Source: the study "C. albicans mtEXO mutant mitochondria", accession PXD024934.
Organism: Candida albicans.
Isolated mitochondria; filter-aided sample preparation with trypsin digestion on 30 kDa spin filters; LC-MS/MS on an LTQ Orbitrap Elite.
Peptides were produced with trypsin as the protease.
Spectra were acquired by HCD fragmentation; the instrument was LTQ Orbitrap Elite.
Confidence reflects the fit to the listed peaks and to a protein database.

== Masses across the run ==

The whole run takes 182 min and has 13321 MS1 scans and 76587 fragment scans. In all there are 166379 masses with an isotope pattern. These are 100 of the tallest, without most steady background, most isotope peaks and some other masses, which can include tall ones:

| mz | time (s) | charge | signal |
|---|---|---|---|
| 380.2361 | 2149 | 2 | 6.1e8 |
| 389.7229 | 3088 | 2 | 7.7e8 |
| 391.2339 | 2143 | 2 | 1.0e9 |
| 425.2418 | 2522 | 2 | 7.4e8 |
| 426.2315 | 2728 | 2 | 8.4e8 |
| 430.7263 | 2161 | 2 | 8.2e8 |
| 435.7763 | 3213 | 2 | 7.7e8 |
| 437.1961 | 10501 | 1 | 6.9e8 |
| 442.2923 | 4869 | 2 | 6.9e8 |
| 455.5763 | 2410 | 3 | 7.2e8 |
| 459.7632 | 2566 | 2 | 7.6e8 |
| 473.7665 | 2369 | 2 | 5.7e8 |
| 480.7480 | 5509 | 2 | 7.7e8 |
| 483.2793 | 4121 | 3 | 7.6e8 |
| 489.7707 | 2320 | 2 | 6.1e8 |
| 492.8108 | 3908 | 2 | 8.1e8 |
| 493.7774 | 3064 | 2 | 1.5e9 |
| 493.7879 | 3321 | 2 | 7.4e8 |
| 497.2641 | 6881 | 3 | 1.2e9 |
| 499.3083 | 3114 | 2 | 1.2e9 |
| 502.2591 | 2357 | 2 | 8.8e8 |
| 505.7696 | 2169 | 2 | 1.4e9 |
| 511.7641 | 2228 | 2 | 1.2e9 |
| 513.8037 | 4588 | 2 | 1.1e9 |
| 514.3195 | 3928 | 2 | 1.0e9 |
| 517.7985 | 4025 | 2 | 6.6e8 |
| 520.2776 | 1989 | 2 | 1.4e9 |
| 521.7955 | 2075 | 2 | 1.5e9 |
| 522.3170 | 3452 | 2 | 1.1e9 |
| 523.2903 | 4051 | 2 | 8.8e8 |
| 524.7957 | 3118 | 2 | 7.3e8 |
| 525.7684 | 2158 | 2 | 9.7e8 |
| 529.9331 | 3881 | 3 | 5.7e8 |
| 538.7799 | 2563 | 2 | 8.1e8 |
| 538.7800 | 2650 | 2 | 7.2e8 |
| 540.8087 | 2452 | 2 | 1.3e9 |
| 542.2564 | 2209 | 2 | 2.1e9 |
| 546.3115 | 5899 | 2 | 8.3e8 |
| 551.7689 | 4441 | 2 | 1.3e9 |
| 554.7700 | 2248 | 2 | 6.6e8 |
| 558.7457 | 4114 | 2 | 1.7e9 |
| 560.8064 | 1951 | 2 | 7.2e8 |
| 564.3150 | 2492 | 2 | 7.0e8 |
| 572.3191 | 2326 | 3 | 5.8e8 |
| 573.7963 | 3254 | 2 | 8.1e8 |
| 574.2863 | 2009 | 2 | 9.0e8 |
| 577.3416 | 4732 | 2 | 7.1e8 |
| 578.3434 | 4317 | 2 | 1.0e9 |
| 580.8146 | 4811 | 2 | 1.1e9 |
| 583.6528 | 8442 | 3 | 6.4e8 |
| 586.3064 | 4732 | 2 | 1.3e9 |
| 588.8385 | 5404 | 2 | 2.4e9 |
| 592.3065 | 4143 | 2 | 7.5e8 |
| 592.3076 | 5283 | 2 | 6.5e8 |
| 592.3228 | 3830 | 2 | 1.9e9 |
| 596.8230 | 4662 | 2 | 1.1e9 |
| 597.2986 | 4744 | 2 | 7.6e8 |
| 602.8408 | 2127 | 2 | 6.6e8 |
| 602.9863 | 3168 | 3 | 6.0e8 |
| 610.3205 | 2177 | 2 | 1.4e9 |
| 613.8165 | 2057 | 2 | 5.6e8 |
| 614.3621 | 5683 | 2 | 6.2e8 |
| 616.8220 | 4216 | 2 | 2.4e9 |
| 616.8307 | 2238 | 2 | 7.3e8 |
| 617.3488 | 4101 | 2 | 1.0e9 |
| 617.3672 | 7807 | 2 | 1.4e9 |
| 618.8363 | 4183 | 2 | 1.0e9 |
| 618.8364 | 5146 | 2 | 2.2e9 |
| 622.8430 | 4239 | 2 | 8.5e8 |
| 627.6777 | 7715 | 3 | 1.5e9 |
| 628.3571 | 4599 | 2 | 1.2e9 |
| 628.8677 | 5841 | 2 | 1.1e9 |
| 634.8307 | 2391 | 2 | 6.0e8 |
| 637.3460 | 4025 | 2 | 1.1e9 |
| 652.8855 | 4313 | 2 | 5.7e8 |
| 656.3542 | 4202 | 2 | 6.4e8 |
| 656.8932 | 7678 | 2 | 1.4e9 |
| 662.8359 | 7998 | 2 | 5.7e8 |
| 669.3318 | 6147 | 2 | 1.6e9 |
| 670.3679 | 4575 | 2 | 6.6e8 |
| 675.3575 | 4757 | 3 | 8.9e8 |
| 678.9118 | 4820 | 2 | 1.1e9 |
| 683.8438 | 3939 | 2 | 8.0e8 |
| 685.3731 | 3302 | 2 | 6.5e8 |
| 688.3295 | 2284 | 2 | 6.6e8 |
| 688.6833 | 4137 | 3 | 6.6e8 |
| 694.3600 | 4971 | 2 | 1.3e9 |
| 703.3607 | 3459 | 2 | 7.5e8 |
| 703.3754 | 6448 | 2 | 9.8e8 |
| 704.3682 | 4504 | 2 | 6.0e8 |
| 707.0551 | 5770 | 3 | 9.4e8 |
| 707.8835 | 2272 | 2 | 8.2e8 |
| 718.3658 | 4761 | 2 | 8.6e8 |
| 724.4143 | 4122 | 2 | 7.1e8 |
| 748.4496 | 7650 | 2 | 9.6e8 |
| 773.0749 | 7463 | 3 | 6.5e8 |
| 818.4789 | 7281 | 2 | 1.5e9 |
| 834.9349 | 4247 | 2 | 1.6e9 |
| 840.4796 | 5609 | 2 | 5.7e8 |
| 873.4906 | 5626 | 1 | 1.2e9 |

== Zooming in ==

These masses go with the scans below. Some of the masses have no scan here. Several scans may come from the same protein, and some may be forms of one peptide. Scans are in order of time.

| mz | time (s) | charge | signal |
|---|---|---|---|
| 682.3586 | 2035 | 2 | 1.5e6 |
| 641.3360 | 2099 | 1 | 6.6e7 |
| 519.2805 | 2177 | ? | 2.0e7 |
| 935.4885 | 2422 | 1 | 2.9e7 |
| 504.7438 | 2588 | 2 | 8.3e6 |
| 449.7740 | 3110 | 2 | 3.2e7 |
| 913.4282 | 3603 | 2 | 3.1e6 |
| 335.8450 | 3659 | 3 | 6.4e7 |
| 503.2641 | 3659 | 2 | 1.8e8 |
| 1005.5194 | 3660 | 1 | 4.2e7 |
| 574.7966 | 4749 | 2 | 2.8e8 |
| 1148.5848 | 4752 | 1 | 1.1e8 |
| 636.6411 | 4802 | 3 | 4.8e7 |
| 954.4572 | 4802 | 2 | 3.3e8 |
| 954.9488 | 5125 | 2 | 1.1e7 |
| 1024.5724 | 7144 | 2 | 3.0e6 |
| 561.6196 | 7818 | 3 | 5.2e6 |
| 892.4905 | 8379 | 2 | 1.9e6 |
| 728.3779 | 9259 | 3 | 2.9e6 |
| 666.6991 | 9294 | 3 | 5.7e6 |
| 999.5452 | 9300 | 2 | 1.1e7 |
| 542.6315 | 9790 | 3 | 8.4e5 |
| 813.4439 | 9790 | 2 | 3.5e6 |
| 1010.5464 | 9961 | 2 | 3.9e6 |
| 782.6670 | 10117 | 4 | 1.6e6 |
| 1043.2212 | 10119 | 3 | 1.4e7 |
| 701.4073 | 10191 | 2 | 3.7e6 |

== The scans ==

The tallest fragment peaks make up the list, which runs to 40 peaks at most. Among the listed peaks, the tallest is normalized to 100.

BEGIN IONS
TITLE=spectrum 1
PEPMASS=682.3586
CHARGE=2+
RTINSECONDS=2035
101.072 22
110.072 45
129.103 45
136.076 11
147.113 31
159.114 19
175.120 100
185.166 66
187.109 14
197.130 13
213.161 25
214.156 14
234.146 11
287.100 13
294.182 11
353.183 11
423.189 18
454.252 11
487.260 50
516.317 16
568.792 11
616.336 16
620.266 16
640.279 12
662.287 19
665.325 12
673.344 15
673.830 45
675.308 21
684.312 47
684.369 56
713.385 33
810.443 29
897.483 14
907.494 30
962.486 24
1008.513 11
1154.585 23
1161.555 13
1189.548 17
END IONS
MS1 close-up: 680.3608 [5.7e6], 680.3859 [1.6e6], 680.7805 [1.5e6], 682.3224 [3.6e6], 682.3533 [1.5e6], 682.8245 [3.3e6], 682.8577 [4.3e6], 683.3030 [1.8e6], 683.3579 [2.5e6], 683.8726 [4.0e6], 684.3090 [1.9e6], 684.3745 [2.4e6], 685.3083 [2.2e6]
Candidate: KFDEGRDEIVR
Probability: 55%
Also possible: another sequence or form 45%
Source protein: Calnexin (CAALFM_C404090CA, A0A1D8PM03), if the peptide is right
Peak labels: 175.120: y1, 487.260: y8^2, 516.317: y4, 673.344: prec-H2O^2, 673.830: prec-NH3^2

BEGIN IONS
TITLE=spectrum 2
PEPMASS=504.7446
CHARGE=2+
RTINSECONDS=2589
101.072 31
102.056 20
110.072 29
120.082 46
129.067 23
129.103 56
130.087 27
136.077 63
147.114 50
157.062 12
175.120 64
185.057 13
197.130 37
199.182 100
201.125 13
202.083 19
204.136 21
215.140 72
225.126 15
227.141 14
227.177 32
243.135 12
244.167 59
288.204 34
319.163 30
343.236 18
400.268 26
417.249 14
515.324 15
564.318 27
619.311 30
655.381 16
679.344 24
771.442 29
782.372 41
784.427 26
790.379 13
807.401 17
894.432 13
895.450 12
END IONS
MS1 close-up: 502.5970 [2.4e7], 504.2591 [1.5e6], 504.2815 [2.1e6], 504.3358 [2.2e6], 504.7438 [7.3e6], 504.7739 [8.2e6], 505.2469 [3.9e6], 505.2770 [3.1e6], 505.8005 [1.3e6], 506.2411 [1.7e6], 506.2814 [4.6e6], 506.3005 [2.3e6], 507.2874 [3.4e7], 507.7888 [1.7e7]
Candidate: SNQDFEIR
Probability: 99%
Source protein: Calnexin (CAALFM_C404090CA, A0A1D8PM03)
Peak labels: 101.072: Q immonium, 102.056: E immonium, 120.082: F immonium, 175.120: y1, 185.057: b2-NH3, 202.083: b2, 288.204: y2, 417.249: y3, 564.318: y4, 679.344: y5, 790.379: y6-NH3, 807.401: y6

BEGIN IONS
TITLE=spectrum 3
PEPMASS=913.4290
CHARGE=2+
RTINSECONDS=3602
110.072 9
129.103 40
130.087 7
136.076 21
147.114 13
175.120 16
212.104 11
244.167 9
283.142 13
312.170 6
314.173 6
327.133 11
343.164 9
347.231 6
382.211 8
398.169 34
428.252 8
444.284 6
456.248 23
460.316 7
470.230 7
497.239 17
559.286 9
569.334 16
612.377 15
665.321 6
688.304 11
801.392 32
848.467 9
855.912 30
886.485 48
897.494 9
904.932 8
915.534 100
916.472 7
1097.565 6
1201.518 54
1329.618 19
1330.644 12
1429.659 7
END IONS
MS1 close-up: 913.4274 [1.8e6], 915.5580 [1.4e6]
Candidate: DPNAVKPDEWDESAPR
Probability: 90%
Source protein: Calnexin (CAALFM_C404090CA, A0A1D8PM03)
Peak labels: 175.120: y1, 283.142: int(PNA), 327.133: b3, 382.211: int(PNAV), 398.169: b4, 470.230: int(KPDE), 497.239: b5, 559.286: y5, 855.912: y15^2, 1201.518: y10, 1329.618: y11

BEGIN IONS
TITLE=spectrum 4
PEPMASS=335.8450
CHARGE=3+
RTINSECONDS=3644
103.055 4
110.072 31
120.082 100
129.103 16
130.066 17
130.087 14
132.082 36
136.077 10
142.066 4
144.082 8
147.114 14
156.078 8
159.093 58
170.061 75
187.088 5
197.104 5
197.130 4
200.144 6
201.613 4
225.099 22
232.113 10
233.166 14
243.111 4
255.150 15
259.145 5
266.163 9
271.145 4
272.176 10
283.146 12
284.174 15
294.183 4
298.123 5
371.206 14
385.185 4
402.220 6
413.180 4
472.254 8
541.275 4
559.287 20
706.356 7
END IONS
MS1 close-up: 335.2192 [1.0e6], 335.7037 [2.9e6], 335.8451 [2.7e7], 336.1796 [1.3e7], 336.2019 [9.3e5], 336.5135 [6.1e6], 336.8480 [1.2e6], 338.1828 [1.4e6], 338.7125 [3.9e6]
Candidate: WLFSTSHK
Probability: 99%
Source protein: Cytochrome c oxidase subunit 1 (COX1, P0C8K9)
Peak labels: 110.072: H immonium, 120.082: F immonium, 129.103: y1-H2O, 130.087: y1-NH3, 147.114: y1, 159.093: W immonium, 197.104: int(SH-CO), 225.099: int(SH), 266.163: y2-H2O, 271.145: y5-H2O^2, 272.176: a2, 284.174: y2, 371.206: y3, 413.180: int(STSH), 472.254: y4, 541.275: y5-H2O, 559.287: y5, 706.356: y6

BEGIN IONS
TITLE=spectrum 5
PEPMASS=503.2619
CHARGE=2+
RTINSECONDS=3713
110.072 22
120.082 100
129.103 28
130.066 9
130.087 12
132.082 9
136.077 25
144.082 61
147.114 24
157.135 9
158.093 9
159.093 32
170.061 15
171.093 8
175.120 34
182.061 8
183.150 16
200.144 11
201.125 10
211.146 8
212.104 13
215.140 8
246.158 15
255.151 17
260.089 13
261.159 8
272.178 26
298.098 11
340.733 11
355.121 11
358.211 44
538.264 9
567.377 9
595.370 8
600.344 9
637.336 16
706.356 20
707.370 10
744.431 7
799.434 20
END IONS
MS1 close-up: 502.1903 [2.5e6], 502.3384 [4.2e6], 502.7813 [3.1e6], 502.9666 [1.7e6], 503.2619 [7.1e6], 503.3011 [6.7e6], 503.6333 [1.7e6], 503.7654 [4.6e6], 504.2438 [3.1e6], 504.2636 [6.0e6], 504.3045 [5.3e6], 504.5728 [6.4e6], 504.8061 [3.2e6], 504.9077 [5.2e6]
Candidate: WLFSTSHK
Probability: 90%
Source protein: Cytochrome c oxidase subunit 1 (COX1, P0C8K9)
Peak labels: 110.072: H immonium, 120.082: F immonium, 129.103: y1-H2O, 130.087: y1-NH3, 147.114: y1, 159.093: W immonium, 272.178: a2, 706.356: y6

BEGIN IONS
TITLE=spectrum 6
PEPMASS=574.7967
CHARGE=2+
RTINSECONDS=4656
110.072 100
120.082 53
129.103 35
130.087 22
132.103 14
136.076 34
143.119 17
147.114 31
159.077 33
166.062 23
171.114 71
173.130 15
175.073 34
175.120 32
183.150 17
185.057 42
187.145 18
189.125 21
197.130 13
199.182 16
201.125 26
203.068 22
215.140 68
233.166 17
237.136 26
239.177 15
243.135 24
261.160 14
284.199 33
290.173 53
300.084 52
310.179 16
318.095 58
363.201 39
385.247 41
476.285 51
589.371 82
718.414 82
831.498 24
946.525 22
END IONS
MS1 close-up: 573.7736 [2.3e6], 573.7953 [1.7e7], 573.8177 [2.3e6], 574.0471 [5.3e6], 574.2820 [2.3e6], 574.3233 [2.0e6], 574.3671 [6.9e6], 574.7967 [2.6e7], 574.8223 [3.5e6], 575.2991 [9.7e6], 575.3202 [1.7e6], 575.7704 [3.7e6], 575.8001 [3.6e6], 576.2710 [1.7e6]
Candidate: DSDLELITSR
Probability: 99%
Source protein: Cytochrome c oxidase subunit 1 (COX1, P0C8K9)
Peak labels: 175.073: a2, 175.120: y1, 185.057: b2-H2O, 203.068: b2, 300.084: b3-H2O, 318.095: b3, 363.201: y3, 476.285: y4, 589.371: y5, 718.414: y6, 831.498: y7, 946.525: y8

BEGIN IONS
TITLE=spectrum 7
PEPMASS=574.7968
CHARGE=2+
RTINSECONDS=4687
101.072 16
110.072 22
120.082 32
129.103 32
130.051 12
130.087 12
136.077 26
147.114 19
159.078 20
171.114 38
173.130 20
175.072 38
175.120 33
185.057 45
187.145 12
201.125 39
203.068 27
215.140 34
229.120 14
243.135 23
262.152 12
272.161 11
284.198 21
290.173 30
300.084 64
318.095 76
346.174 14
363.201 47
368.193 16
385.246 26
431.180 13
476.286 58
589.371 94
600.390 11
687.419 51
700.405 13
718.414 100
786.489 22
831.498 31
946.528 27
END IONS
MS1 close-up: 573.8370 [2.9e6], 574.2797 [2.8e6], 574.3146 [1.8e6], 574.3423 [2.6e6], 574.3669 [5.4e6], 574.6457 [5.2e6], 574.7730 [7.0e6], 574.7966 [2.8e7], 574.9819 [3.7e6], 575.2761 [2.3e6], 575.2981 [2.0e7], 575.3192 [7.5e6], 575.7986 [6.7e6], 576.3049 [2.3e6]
Same precursor as scan 6. Recurring here: that scan's b3, y1, y3, y4, y5, y6, y7 and y8.
Candidate: DSDLELITSR
Probability: 99%
Source protein: Cytochrome c oxidase subunit 1 (COX1, P0C8K9)
Peak labels: 175.072: a2, 175.120: y1, 185.057: b2-H2O, 187.145: int(IT-CO), 201.125: int(DL-CO), 203.068: b2, 215.140: int(IT), 229.120: int(DL), 243.135: int(LE), 262.152: y2, 300.084: b3-H2O, 318.095: b3, 346.174: y3-NH3, 363.201: y3, 431.180: b4, 476.286: y4, 589.371: y5, 700.405: y6-H2O, 718.414: y6, 831.498: y7, 946.528: y8

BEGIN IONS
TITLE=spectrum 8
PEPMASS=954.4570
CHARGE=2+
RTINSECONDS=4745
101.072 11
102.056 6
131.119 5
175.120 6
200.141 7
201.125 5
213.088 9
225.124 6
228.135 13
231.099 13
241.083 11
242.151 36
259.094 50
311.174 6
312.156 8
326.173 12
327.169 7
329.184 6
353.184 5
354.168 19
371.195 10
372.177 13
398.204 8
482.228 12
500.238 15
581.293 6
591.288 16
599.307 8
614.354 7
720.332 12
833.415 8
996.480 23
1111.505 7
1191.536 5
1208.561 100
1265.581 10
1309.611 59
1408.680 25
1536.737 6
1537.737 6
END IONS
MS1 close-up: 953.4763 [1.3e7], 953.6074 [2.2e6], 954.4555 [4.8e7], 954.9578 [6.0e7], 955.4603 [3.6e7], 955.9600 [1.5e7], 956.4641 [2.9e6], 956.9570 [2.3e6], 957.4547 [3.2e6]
Candidate: EEIQVTPDYLESNNTR
Probability: 99%
Source protein: Cytochrome c oxidase subunit 1 (COX1, P0C8K9)
Peak labels: 101.072: Q immonium, 102.056: a1, 175.120: y1, 200.141: int(QV-CO), 201.125: int(VT), 213.088: int(PD), 228.135: int(QV), 231.099: a2, 241.083: b2-H2O, 242.151: int(IQ), 259.094: b2, 311.174: int(QVT-H2O), 329.184: int(QVT), 353.184: int(EIQ-H2O), 354.168: b3-H2O, 371.195: int(EIQ), 372.177: b3, 482.228: b4-H2O, 500.238: b4, 581.293: b5-H2O, 591.288: y5, 599.307: b5, 720.332: y6, 833.415: y7, 996.480: y8, 1111.505: y9, 1191.536: y10-NH3, 1208.561: y10, 1309.611: y11, 1408.680: y12, 1536.737: y13, 1537.737: y13 isotope

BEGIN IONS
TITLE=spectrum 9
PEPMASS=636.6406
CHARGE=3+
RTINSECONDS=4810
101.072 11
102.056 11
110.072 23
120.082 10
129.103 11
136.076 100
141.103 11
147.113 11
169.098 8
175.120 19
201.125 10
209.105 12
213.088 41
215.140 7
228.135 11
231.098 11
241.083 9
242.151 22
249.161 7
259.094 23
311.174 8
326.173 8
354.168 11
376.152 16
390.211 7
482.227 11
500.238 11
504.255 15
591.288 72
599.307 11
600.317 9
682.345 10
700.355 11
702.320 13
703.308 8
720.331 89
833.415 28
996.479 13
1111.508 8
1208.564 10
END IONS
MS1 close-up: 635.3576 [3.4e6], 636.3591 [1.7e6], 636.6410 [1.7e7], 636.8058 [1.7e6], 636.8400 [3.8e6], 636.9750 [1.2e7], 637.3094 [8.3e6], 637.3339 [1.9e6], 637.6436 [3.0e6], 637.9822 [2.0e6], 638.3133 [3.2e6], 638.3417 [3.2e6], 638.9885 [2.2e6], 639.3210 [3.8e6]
The same neutral mass as scan 8, in a different charge state. The peaks in common include scan 8's b5, y1, y5, y6, y7, y8, y9 and y10.
Candidate: EEIQVTPDYLESNNTR
Probability: 99%
Source protein: Cytochrome c oxidase subunit 1 (COX1, P0C8K9)
Peak labels: 101.072: Q immonium, 102.056: a1, 136.076: Y immonium, 175.120: y1, 201.125: int(VT), 213.088: int(PD), 228.135: int(QV), 231.098: a2, 241.083: b2-H2O, 242.151: int(IQ), 259.094: b2, 354.168: b3-H2O, 376.152: int(PDY), 390.211: y3, 482.227: b4-H2O, 500.238: b4, 504.255: y4, 591.288: y5, 599.307: b5, 682.345: b6-H2O, 700.355: b6, 702.320: y6-H2O, 703.308: y6-NH3, 720.331: y6, 833.415: y7, 996.479: y8, 1111.508: y9, 1208.564: y10

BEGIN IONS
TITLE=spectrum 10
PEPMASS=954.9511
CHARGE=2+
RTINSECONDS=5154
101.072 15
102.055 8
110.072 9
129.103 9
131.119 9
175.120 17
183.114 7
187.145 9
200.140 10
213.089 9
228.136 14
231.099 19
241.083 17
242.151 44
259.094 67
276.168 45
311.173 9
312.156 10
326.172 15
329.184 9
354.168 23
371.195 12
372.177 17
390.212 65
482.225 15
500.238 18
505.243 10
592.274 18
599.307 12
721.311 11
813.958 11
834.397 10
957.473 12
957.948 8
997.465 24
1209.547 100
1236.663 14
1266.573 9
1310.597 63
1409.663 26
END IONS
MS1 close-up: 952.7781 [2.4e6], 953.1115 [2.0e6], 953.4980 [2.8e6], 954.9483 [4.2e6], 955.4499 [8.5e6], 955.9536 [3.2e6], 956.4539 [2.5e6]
Relative to scan 9, the neutral mass is about 0.99 Da heavier. Shared peaks include that scan's b2, b4, b5, y1 and y3. Moved by the same mass: that scan's y4 to 505.243, y5 to 592.274, y6 to 721.311, y7 to 834.397, y8 to 997.465.
Candidate: EEIQVTPDYLESN[Deamidated]NTR
Probability: 55%
Also possible: EEIQVTPDYLESNN[Deamidated]TR 45%
Source protein: Cytochrome c oxidase subunit 1 (COX1, P0C8K9)
Peak labels for the first candidate: 101.072: Q immonium, 102.055: a1, 175.120: y1, 200.140: int(QV-CO), 213.089: int(PD), 228.136: int(QV), 231.099: a2, 241.083: b2-H2O, 242.151: int(IQ), 259.094: b2, 276.168: y2, 311.173: int(QVT-H2O), 329.184: int(QVT), 354.168: b3-H2O, 371.195: int(EIQ), 372.177: b3, 390.212: y3, 482.225: b4-H2O, 500.238: b4, 505.243: y4, 592.274: y5, 599.307: b5, 721.311: y6, 834.397: y7, 997.465: y8, 1209.547: y10, 1310.597: y11, 1409.663: y12

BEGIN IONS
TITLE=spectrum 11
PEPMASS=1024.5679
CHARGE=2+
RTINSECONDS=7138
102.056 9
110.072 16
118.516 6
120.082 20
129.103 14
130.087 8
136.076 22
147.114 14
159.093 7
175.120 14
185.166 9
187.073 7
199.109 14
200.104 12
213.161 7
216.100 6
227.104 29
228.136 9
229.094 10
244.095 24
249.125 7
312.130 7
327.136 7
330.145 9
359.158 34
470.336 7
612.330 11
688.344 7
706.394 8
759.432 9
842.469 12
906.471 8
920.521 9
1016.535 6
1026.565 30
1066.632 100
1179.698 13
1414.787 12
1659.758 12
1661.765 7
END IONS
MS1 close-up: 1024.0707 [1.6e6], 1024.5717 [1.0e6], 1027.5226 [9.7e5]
Candidate: none found

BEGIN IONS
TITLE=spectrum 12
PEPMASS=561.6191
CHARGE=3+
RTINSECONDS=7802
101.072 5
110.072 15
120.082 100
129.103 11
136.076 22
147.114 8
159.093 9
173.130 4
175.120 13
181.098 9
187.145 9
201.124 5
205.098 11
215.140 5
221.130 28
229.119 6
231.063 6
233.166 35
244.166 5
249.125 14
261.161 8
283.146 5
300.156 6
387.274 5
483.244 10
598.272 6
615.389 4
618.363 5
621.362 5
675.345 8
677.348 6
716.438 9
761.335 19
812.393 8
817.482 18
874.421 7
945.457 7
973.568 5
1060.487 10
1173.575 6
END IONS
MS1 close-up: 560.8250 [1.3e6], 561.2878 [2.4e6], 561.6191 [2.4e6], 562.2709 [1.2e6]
Candidate: unknown

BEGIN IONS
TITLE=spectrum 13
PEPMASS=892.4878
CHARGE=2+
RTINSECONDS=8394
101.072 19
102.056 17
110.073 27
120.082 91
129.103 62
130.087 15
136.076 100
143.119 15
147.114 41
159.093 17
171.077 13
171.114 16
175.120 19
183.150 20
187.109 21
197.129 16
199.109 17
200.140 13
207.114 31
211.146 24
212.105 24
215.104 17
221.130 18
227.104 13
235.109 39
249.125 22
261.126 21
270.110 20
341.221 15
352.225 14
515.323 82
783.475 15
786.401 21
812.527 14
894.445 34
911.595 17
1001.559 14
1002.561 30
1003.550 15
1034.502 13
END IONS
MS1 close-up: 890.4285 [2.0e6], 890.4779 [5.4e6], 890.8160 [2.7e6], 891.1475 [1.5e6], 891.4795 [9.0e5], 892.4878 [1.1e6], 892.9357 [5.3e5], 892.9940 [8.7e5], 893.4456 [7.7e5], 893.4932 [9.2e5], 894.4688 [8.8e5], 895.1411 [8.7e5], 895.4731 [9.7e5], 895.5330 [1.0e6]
Candidate: AYFTSATMVIAIPTGIK
Probability: 90%
Source protein: Cytochrome c oxidase subunit 1 (COX1, P0C8K9)
Peak labels: 120.082: F immonium, 129.103: y1-H2O, 130.087: y1-NH3, 136.076: Y immonium, 143.119: int(GI-CO), 147.114: y1, 171.114: int(GI), 183.150: int(IP-CO), 199.109: int(PT), 207.114: a2, 211.146: int(IP), 221.130: int(FT-CO), 235.109: b2, 249.125: int(FT), 515.323: y5, 812.527: y8, 911.595: y9

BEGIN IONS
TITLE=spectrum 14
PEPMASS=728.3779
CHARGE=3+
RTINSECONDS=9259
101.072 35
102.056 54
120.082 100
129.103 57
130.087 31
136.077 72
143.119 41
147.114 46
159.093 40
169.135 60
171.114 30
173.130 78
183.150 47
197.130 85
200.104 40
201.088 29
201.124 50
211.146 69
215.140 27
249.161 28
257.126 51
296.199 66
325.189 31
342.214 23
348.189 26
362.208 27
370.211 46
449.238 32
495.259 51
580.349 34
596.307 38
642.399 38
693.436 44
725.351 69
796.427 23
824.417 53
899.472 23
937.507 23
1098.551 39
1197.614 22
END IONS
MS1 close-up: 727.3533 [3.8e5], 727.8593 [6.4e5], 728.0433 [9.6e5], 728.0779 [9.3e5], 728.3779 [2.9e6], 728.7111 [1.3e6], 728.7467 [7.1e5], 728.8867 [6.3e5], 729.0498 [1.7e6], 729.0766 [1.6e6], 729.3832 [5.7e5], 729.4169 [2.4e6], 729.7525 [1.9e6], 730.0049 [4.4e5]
Candidate: no reliable match
Several fragments fit a peptide of similar m/z: QAGIPIIPVVVSNTSTIFNSK/3 at m/z 729.08, with 147.114: y1, 200.104: b2, 257.126: b3, 348.189: y3, 370.211: b4, 495.259: y4, 580.349: b6, 1197.614: y11

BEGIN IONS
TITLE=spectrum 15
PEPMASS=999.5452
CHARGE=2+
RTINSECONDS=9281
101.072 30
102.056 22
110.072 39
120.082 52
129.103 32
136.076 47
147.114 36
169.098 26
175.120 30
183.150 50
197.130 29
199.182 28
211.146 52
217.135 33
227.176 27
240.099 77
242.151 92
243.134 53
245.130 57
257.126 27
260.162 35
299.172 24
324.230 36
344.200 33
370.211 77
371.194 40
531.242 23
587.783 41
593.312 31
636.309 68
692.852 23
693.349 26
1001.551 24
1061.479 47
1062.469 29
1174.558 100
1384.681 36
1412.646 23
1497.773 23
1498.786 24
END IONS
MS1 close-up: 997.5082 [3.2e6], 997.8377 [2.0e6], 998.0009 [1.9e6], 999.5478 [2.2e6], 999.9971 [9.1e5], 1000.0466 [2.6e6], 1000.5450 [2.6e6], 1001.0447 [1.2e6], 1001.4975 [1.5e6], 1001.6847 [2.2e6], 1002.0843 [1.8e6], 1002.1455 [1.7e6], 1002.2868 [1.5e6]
Candidate: PAQYHTFSELPILIQQI
Probability: 90%
Source protein: Cytochrome c oxidase subunit 1 (COX1, P0C8K9)
Peak labels: 101.072: Q immonium, 102.056: E immonium, 110.072: H immonium, 120.082: F immonium, 136.076: Y immonium, 169.098: b2, 183.150: int(LP-CO), 199.182: int(IL-CO), 211.146: int(LP), 227.176: int(IL), 242.151: y2-H2O, 243.134: y2-NH3, 257.126: int(QQ), 260.162: y2, 324.230: int(LPI), 370.211: y3-H2O, 371.194: y3-NH3, 531.242: b9^2, 587.783: b10^2, 636.309: b11^2, 692.852: b12^2, 693.349: b12^2 isotope, 1061.479: b9, 1174.558: b10, 1497.773: b13, 1498.786: b13 isotope

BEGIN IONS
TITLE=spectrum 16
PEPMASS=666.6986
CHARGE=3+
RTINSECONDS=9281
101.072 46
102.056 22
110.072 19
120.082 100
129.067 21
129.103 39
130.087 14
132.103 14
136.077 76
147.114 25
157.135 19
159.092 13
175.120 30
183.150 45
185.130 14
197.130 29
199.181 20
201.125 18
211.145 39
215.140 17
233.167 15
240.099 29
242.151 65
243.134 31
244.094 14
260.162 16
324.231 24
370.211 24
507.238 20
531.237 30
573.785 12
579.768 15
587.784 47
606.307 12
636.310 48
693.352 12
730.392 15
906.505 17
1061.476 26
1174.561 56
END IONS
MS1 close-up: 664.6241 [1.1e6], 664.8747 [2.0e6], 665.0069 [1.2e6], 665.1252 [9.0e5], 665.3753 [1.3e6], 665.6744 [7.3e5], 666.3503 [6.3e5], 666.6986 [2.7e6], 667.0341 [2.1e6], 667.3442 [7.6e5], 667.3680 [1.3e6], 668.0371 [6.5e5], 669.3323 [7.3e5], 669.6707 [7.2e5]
The same neutral mass as scan 15, in a different charge state and at about the same time. Shared peaks include that scan's b9, b9^2, b10, b10^2, b11^2 and y2.
Candidate: PAQYHTFSELPILIQQI
Probability: 90%
Source protein: Cytochrome c oxidase subunit 1 (COX1, P0C8K9)
Peak labels: 101.072: Q immonium, 102.056: E immonium, 110.072: H immonium, 120.082: F immonium, 132.103: y1, 136.077: Y immonium, 183.150: int(LP-CO), 211.145: int(LP), 242.151: y2-H2O, 243.134: y2-NH3, 260.162: y2, 324.231: int(LPI), 370.211: y3-H2O, 531.237: b9^2, 587.784: b10^2, 636.310: b11^2, 1061.476: b9, 1174.561: b10

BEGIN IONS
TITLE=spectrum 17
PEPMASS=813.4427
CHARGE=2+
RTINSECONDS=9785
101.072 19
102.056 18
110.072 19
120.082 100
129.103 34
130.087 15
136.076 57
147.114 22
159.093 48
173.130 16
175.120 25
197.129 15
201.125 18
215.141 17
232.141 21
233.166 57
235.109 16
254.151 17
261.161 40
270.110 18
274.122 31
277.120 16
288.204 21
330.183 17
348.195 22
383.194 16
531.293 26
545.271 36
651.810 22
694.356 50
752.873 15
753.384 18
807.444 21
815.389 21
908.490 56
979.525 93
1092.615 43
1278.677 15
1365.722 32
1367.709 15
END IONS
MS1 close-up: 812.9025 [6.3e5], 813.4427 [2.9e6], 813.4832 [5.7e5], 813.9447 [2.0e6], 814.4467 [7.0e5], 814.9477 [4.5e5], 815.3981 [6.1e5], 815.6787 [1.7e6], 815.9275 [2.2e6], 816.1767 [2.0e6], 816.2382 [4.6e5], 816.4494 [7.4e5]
Candidate: IFSWLATLYGGELR
Probability: 99%
Source protein: Cytochrome c oxidase subunit 1 (COX1, P0C8K9)
Peak labels: 102.056: E immonium, 120.082: F immonium, 136.076: Y immonium, 159.093: W immonium, 175.120: y1, 197.129: int(TL-H2O), 215.141: int(TL), 233.166: a2, 235.109: int(FS), 261.161: b2, 274.122: int(SW), 288.204: y2, 330.183: b3-H2O, 348.195: b3, 531.293: y5, 694.356: y6, 807.444: y7, 908.490: y8, 979.525: y9, 1092.615: y10, 1278.677: y11, 1365.722: y12

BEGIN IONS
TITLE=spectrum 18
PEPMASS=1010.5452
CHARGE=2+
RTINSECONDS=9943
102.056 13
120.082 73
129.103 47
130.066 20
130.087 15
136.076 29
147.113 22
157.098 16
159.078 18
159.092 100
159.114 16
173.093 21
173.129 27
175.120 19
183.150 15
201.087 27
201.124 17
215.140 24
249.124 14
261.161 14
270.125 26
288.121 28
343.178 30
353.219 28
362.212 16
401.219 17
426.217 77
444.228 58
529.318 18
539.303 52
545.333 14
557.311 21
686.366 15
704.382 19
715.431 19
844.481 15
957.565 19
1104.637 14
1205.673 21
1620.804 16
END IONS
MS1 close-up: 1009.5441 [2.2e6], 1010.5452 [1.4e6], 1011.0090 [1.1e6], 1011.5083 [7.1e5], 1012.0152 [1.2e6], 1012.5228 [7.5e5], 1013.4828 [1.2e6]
Candidate: not identified

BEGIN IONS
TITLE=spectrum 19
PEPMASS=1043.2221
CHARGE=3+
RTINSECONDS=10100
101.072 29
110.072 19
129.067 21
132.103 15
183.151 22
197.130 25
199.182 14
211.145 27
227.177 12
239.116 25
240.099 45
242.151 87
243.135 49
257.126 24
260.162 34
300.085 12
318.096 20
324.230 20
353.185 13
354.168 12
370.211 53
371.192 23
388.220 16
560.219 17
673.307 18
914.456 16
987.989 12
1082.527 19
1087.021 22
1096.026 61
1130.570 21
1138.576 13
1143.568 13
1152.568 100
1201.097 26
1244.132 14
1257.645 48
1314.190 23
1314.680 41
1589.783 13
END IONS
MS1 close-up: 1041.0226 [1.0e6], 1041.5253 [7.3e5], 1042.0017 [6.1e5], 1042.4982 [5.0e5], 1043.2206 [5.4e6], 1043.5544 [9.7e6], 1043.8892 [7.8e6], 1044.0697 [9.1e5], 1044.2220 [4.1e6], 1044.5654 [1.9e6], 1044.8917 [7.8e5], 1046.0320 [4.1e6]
Relative to scan 15, the neutral mass is about 1129.57 Da heavier. The peaks in common include scan 15's y2. Moved by the same mass, divided by the ion's charge: scan 15's b9^2 to 1096.026 (b19^2 here), b10^2 to 1152.568 (b20^2 here), b11^2 to 1201.097 (b21^2 here), b12^2 to 1257.645 (b22^2 here).
Candidate: DSDLELITSRPAQYHTFSELPILIQQI
Probability: 99%
Source protein: Cytochrome c oxidase subunit 1 (COX1, P0C8K9)
Peak labels: 101.072: Q immonium, 110.072: H immonium, 132.103: y1, 183.151: int(LP-CO), 199.182: int(LI-CO), 211.145: int(LP), 227.177: int(LI), 239.116: int(HT), 242.151: y2-H2O, 243.135: y2-NH3, 257.126: int(QQ), 260.162: y2, 300.085: b3-H2O, 318.096: b3, 324.230: int(LPI), 370.211: y3-H2O, 371.192: y3-NH3, 388.220: y3, 560.219: b5, 673.307: b6, 914.456: b16^2, 987.989: b17^2, 1087.021: b19-H2O^2, 1096.026: b19^2, 1130.570: b10, 1143.568: b20-H2O^2, 1152.568: b20^2, 1201.097: b21^2, 1257.645: b22^2, 1314.190: b23^2, 1314.680: b23^2 isotope, 1589.783: b14

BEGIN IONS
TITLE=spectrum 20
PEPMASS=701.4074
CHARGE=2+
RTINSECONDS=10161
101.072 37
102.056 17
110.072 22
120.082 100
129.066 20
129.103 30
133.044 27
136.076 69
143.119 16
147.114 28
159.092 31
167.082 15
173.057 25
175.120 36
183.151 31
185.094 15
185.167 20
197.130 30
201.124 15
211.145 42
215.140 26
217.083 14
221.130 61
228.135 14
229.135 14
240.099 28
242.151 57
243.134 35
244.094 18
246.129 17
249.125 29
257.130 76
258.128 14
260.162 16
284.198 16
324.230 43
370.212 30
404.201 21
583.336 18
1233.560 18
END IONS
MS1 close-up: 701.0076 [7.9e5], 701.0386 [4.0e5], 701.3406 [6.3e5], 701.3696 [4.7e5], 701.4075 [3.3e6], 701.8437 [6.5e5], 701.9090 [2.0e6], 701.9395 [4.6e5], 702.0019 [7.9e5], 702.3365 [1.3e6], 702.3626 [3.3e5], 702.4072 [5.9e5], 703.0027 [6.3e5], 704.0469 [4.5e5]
Candidate: TFSELPILIQQI
Probability: 35%
Also possible: another sequence or form 65%
Source protein: Cytochrome c oxidase subunit 1 (COX1, P0C8K9), if the peptide is right
Peak labels: 101.072: Q immonium, 102.056: E immonium, 120.082: F immonium, 221.130: a2, 242.151: y2-H2O, 243.134: y2-NH3, 249.125: b2, 260.162: y2, 324.230: int(LPI)

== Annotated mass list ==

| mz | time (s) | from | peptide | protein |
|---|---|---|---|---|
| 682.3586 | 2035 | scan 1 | KFDEGRDEIVR (uncertain) | Calnexin (A0A1D8PM03), if the peptide is right |
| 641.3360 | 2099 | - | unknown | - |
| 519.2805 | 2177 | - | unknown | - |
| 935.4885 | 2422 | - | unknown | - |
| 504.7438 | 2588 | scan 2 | SNQDFEIR | Calnexin (A0A1D8PM03) |
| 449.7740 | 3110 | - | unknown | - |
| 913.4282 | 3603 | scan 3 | DPNAVKPDEWDESAPR | Calnexin (A0A1D8PM03) |
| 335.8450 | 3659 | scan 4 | WLFSTSHK | COX1 |
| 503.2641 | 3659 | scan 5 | WLFSTSHK | COX1 |
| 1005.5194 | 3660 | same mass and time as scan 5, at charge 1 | WLFSTSHK | COX1 |
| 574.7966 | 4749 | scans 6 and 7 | DSDLELITSR | COX1 |
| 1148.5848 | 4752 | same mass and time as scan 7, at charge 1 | DSDLELITSR | COX1 |
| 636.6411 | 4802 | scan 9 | EEIQVTPDYLESNNTR | COX1 |
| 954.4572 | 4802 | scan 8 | EEIQVTPDYLESNNTR | COX1 |
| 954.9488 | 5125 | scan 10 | EEIQVTPDYLESN[Deamidated]NTR (site uncertain) | COX1 |
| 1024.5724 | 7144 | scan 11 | unknown | - |
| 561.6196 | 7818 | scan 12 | unknown | - |
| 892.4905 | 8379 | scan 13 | AYFTSATMVIAIPTGIK | COX1 |
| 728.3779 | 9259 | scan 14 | unknown | - |
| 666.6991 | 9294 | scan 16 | PAQYHTFSELPILIQQI | COX1 |
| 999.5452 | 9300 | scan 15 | PAQYHTFSELPILIQQI | COX1 |
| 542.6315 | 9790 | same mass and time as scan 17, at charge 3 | IFSWLATLYGGELR | COX1 |
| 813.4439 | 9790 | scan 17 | IFSWLATLYGGELR | COX1 |
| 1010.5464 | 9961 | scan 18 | unknown | - |
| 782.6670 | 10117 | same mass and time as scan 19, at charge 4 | DSDLELITSRPAQYHTFSELPILIQQI | COX1 |
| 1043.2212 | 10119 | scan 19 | DSDLELITSRPAQYHTFSELPILIQQI | COX1 |
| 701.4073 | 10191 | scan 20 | TFSELPILIQQI (only a guess) | COX1, if the peptide is right |

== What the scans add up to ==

- Scans 2 and 3: 2 peptides of Calnexin (CAALFM_C404090CA, A0A1D8PM03). These scans cover residues 208-215 and 282-297 of its 581 residues. Scan 1 may belong here too.
- Scans 4, 5, 6, 7, 8, 9, 10, 13, 15, 16, 17 and 19: 7 peptides of Cytochrome c oxidase subunit 1 (COX1, P0C8K9). These scans cover residues 7-14, 305-335, 486-501 and 505-531 of its 531 residues. Scan 20 may belong here too.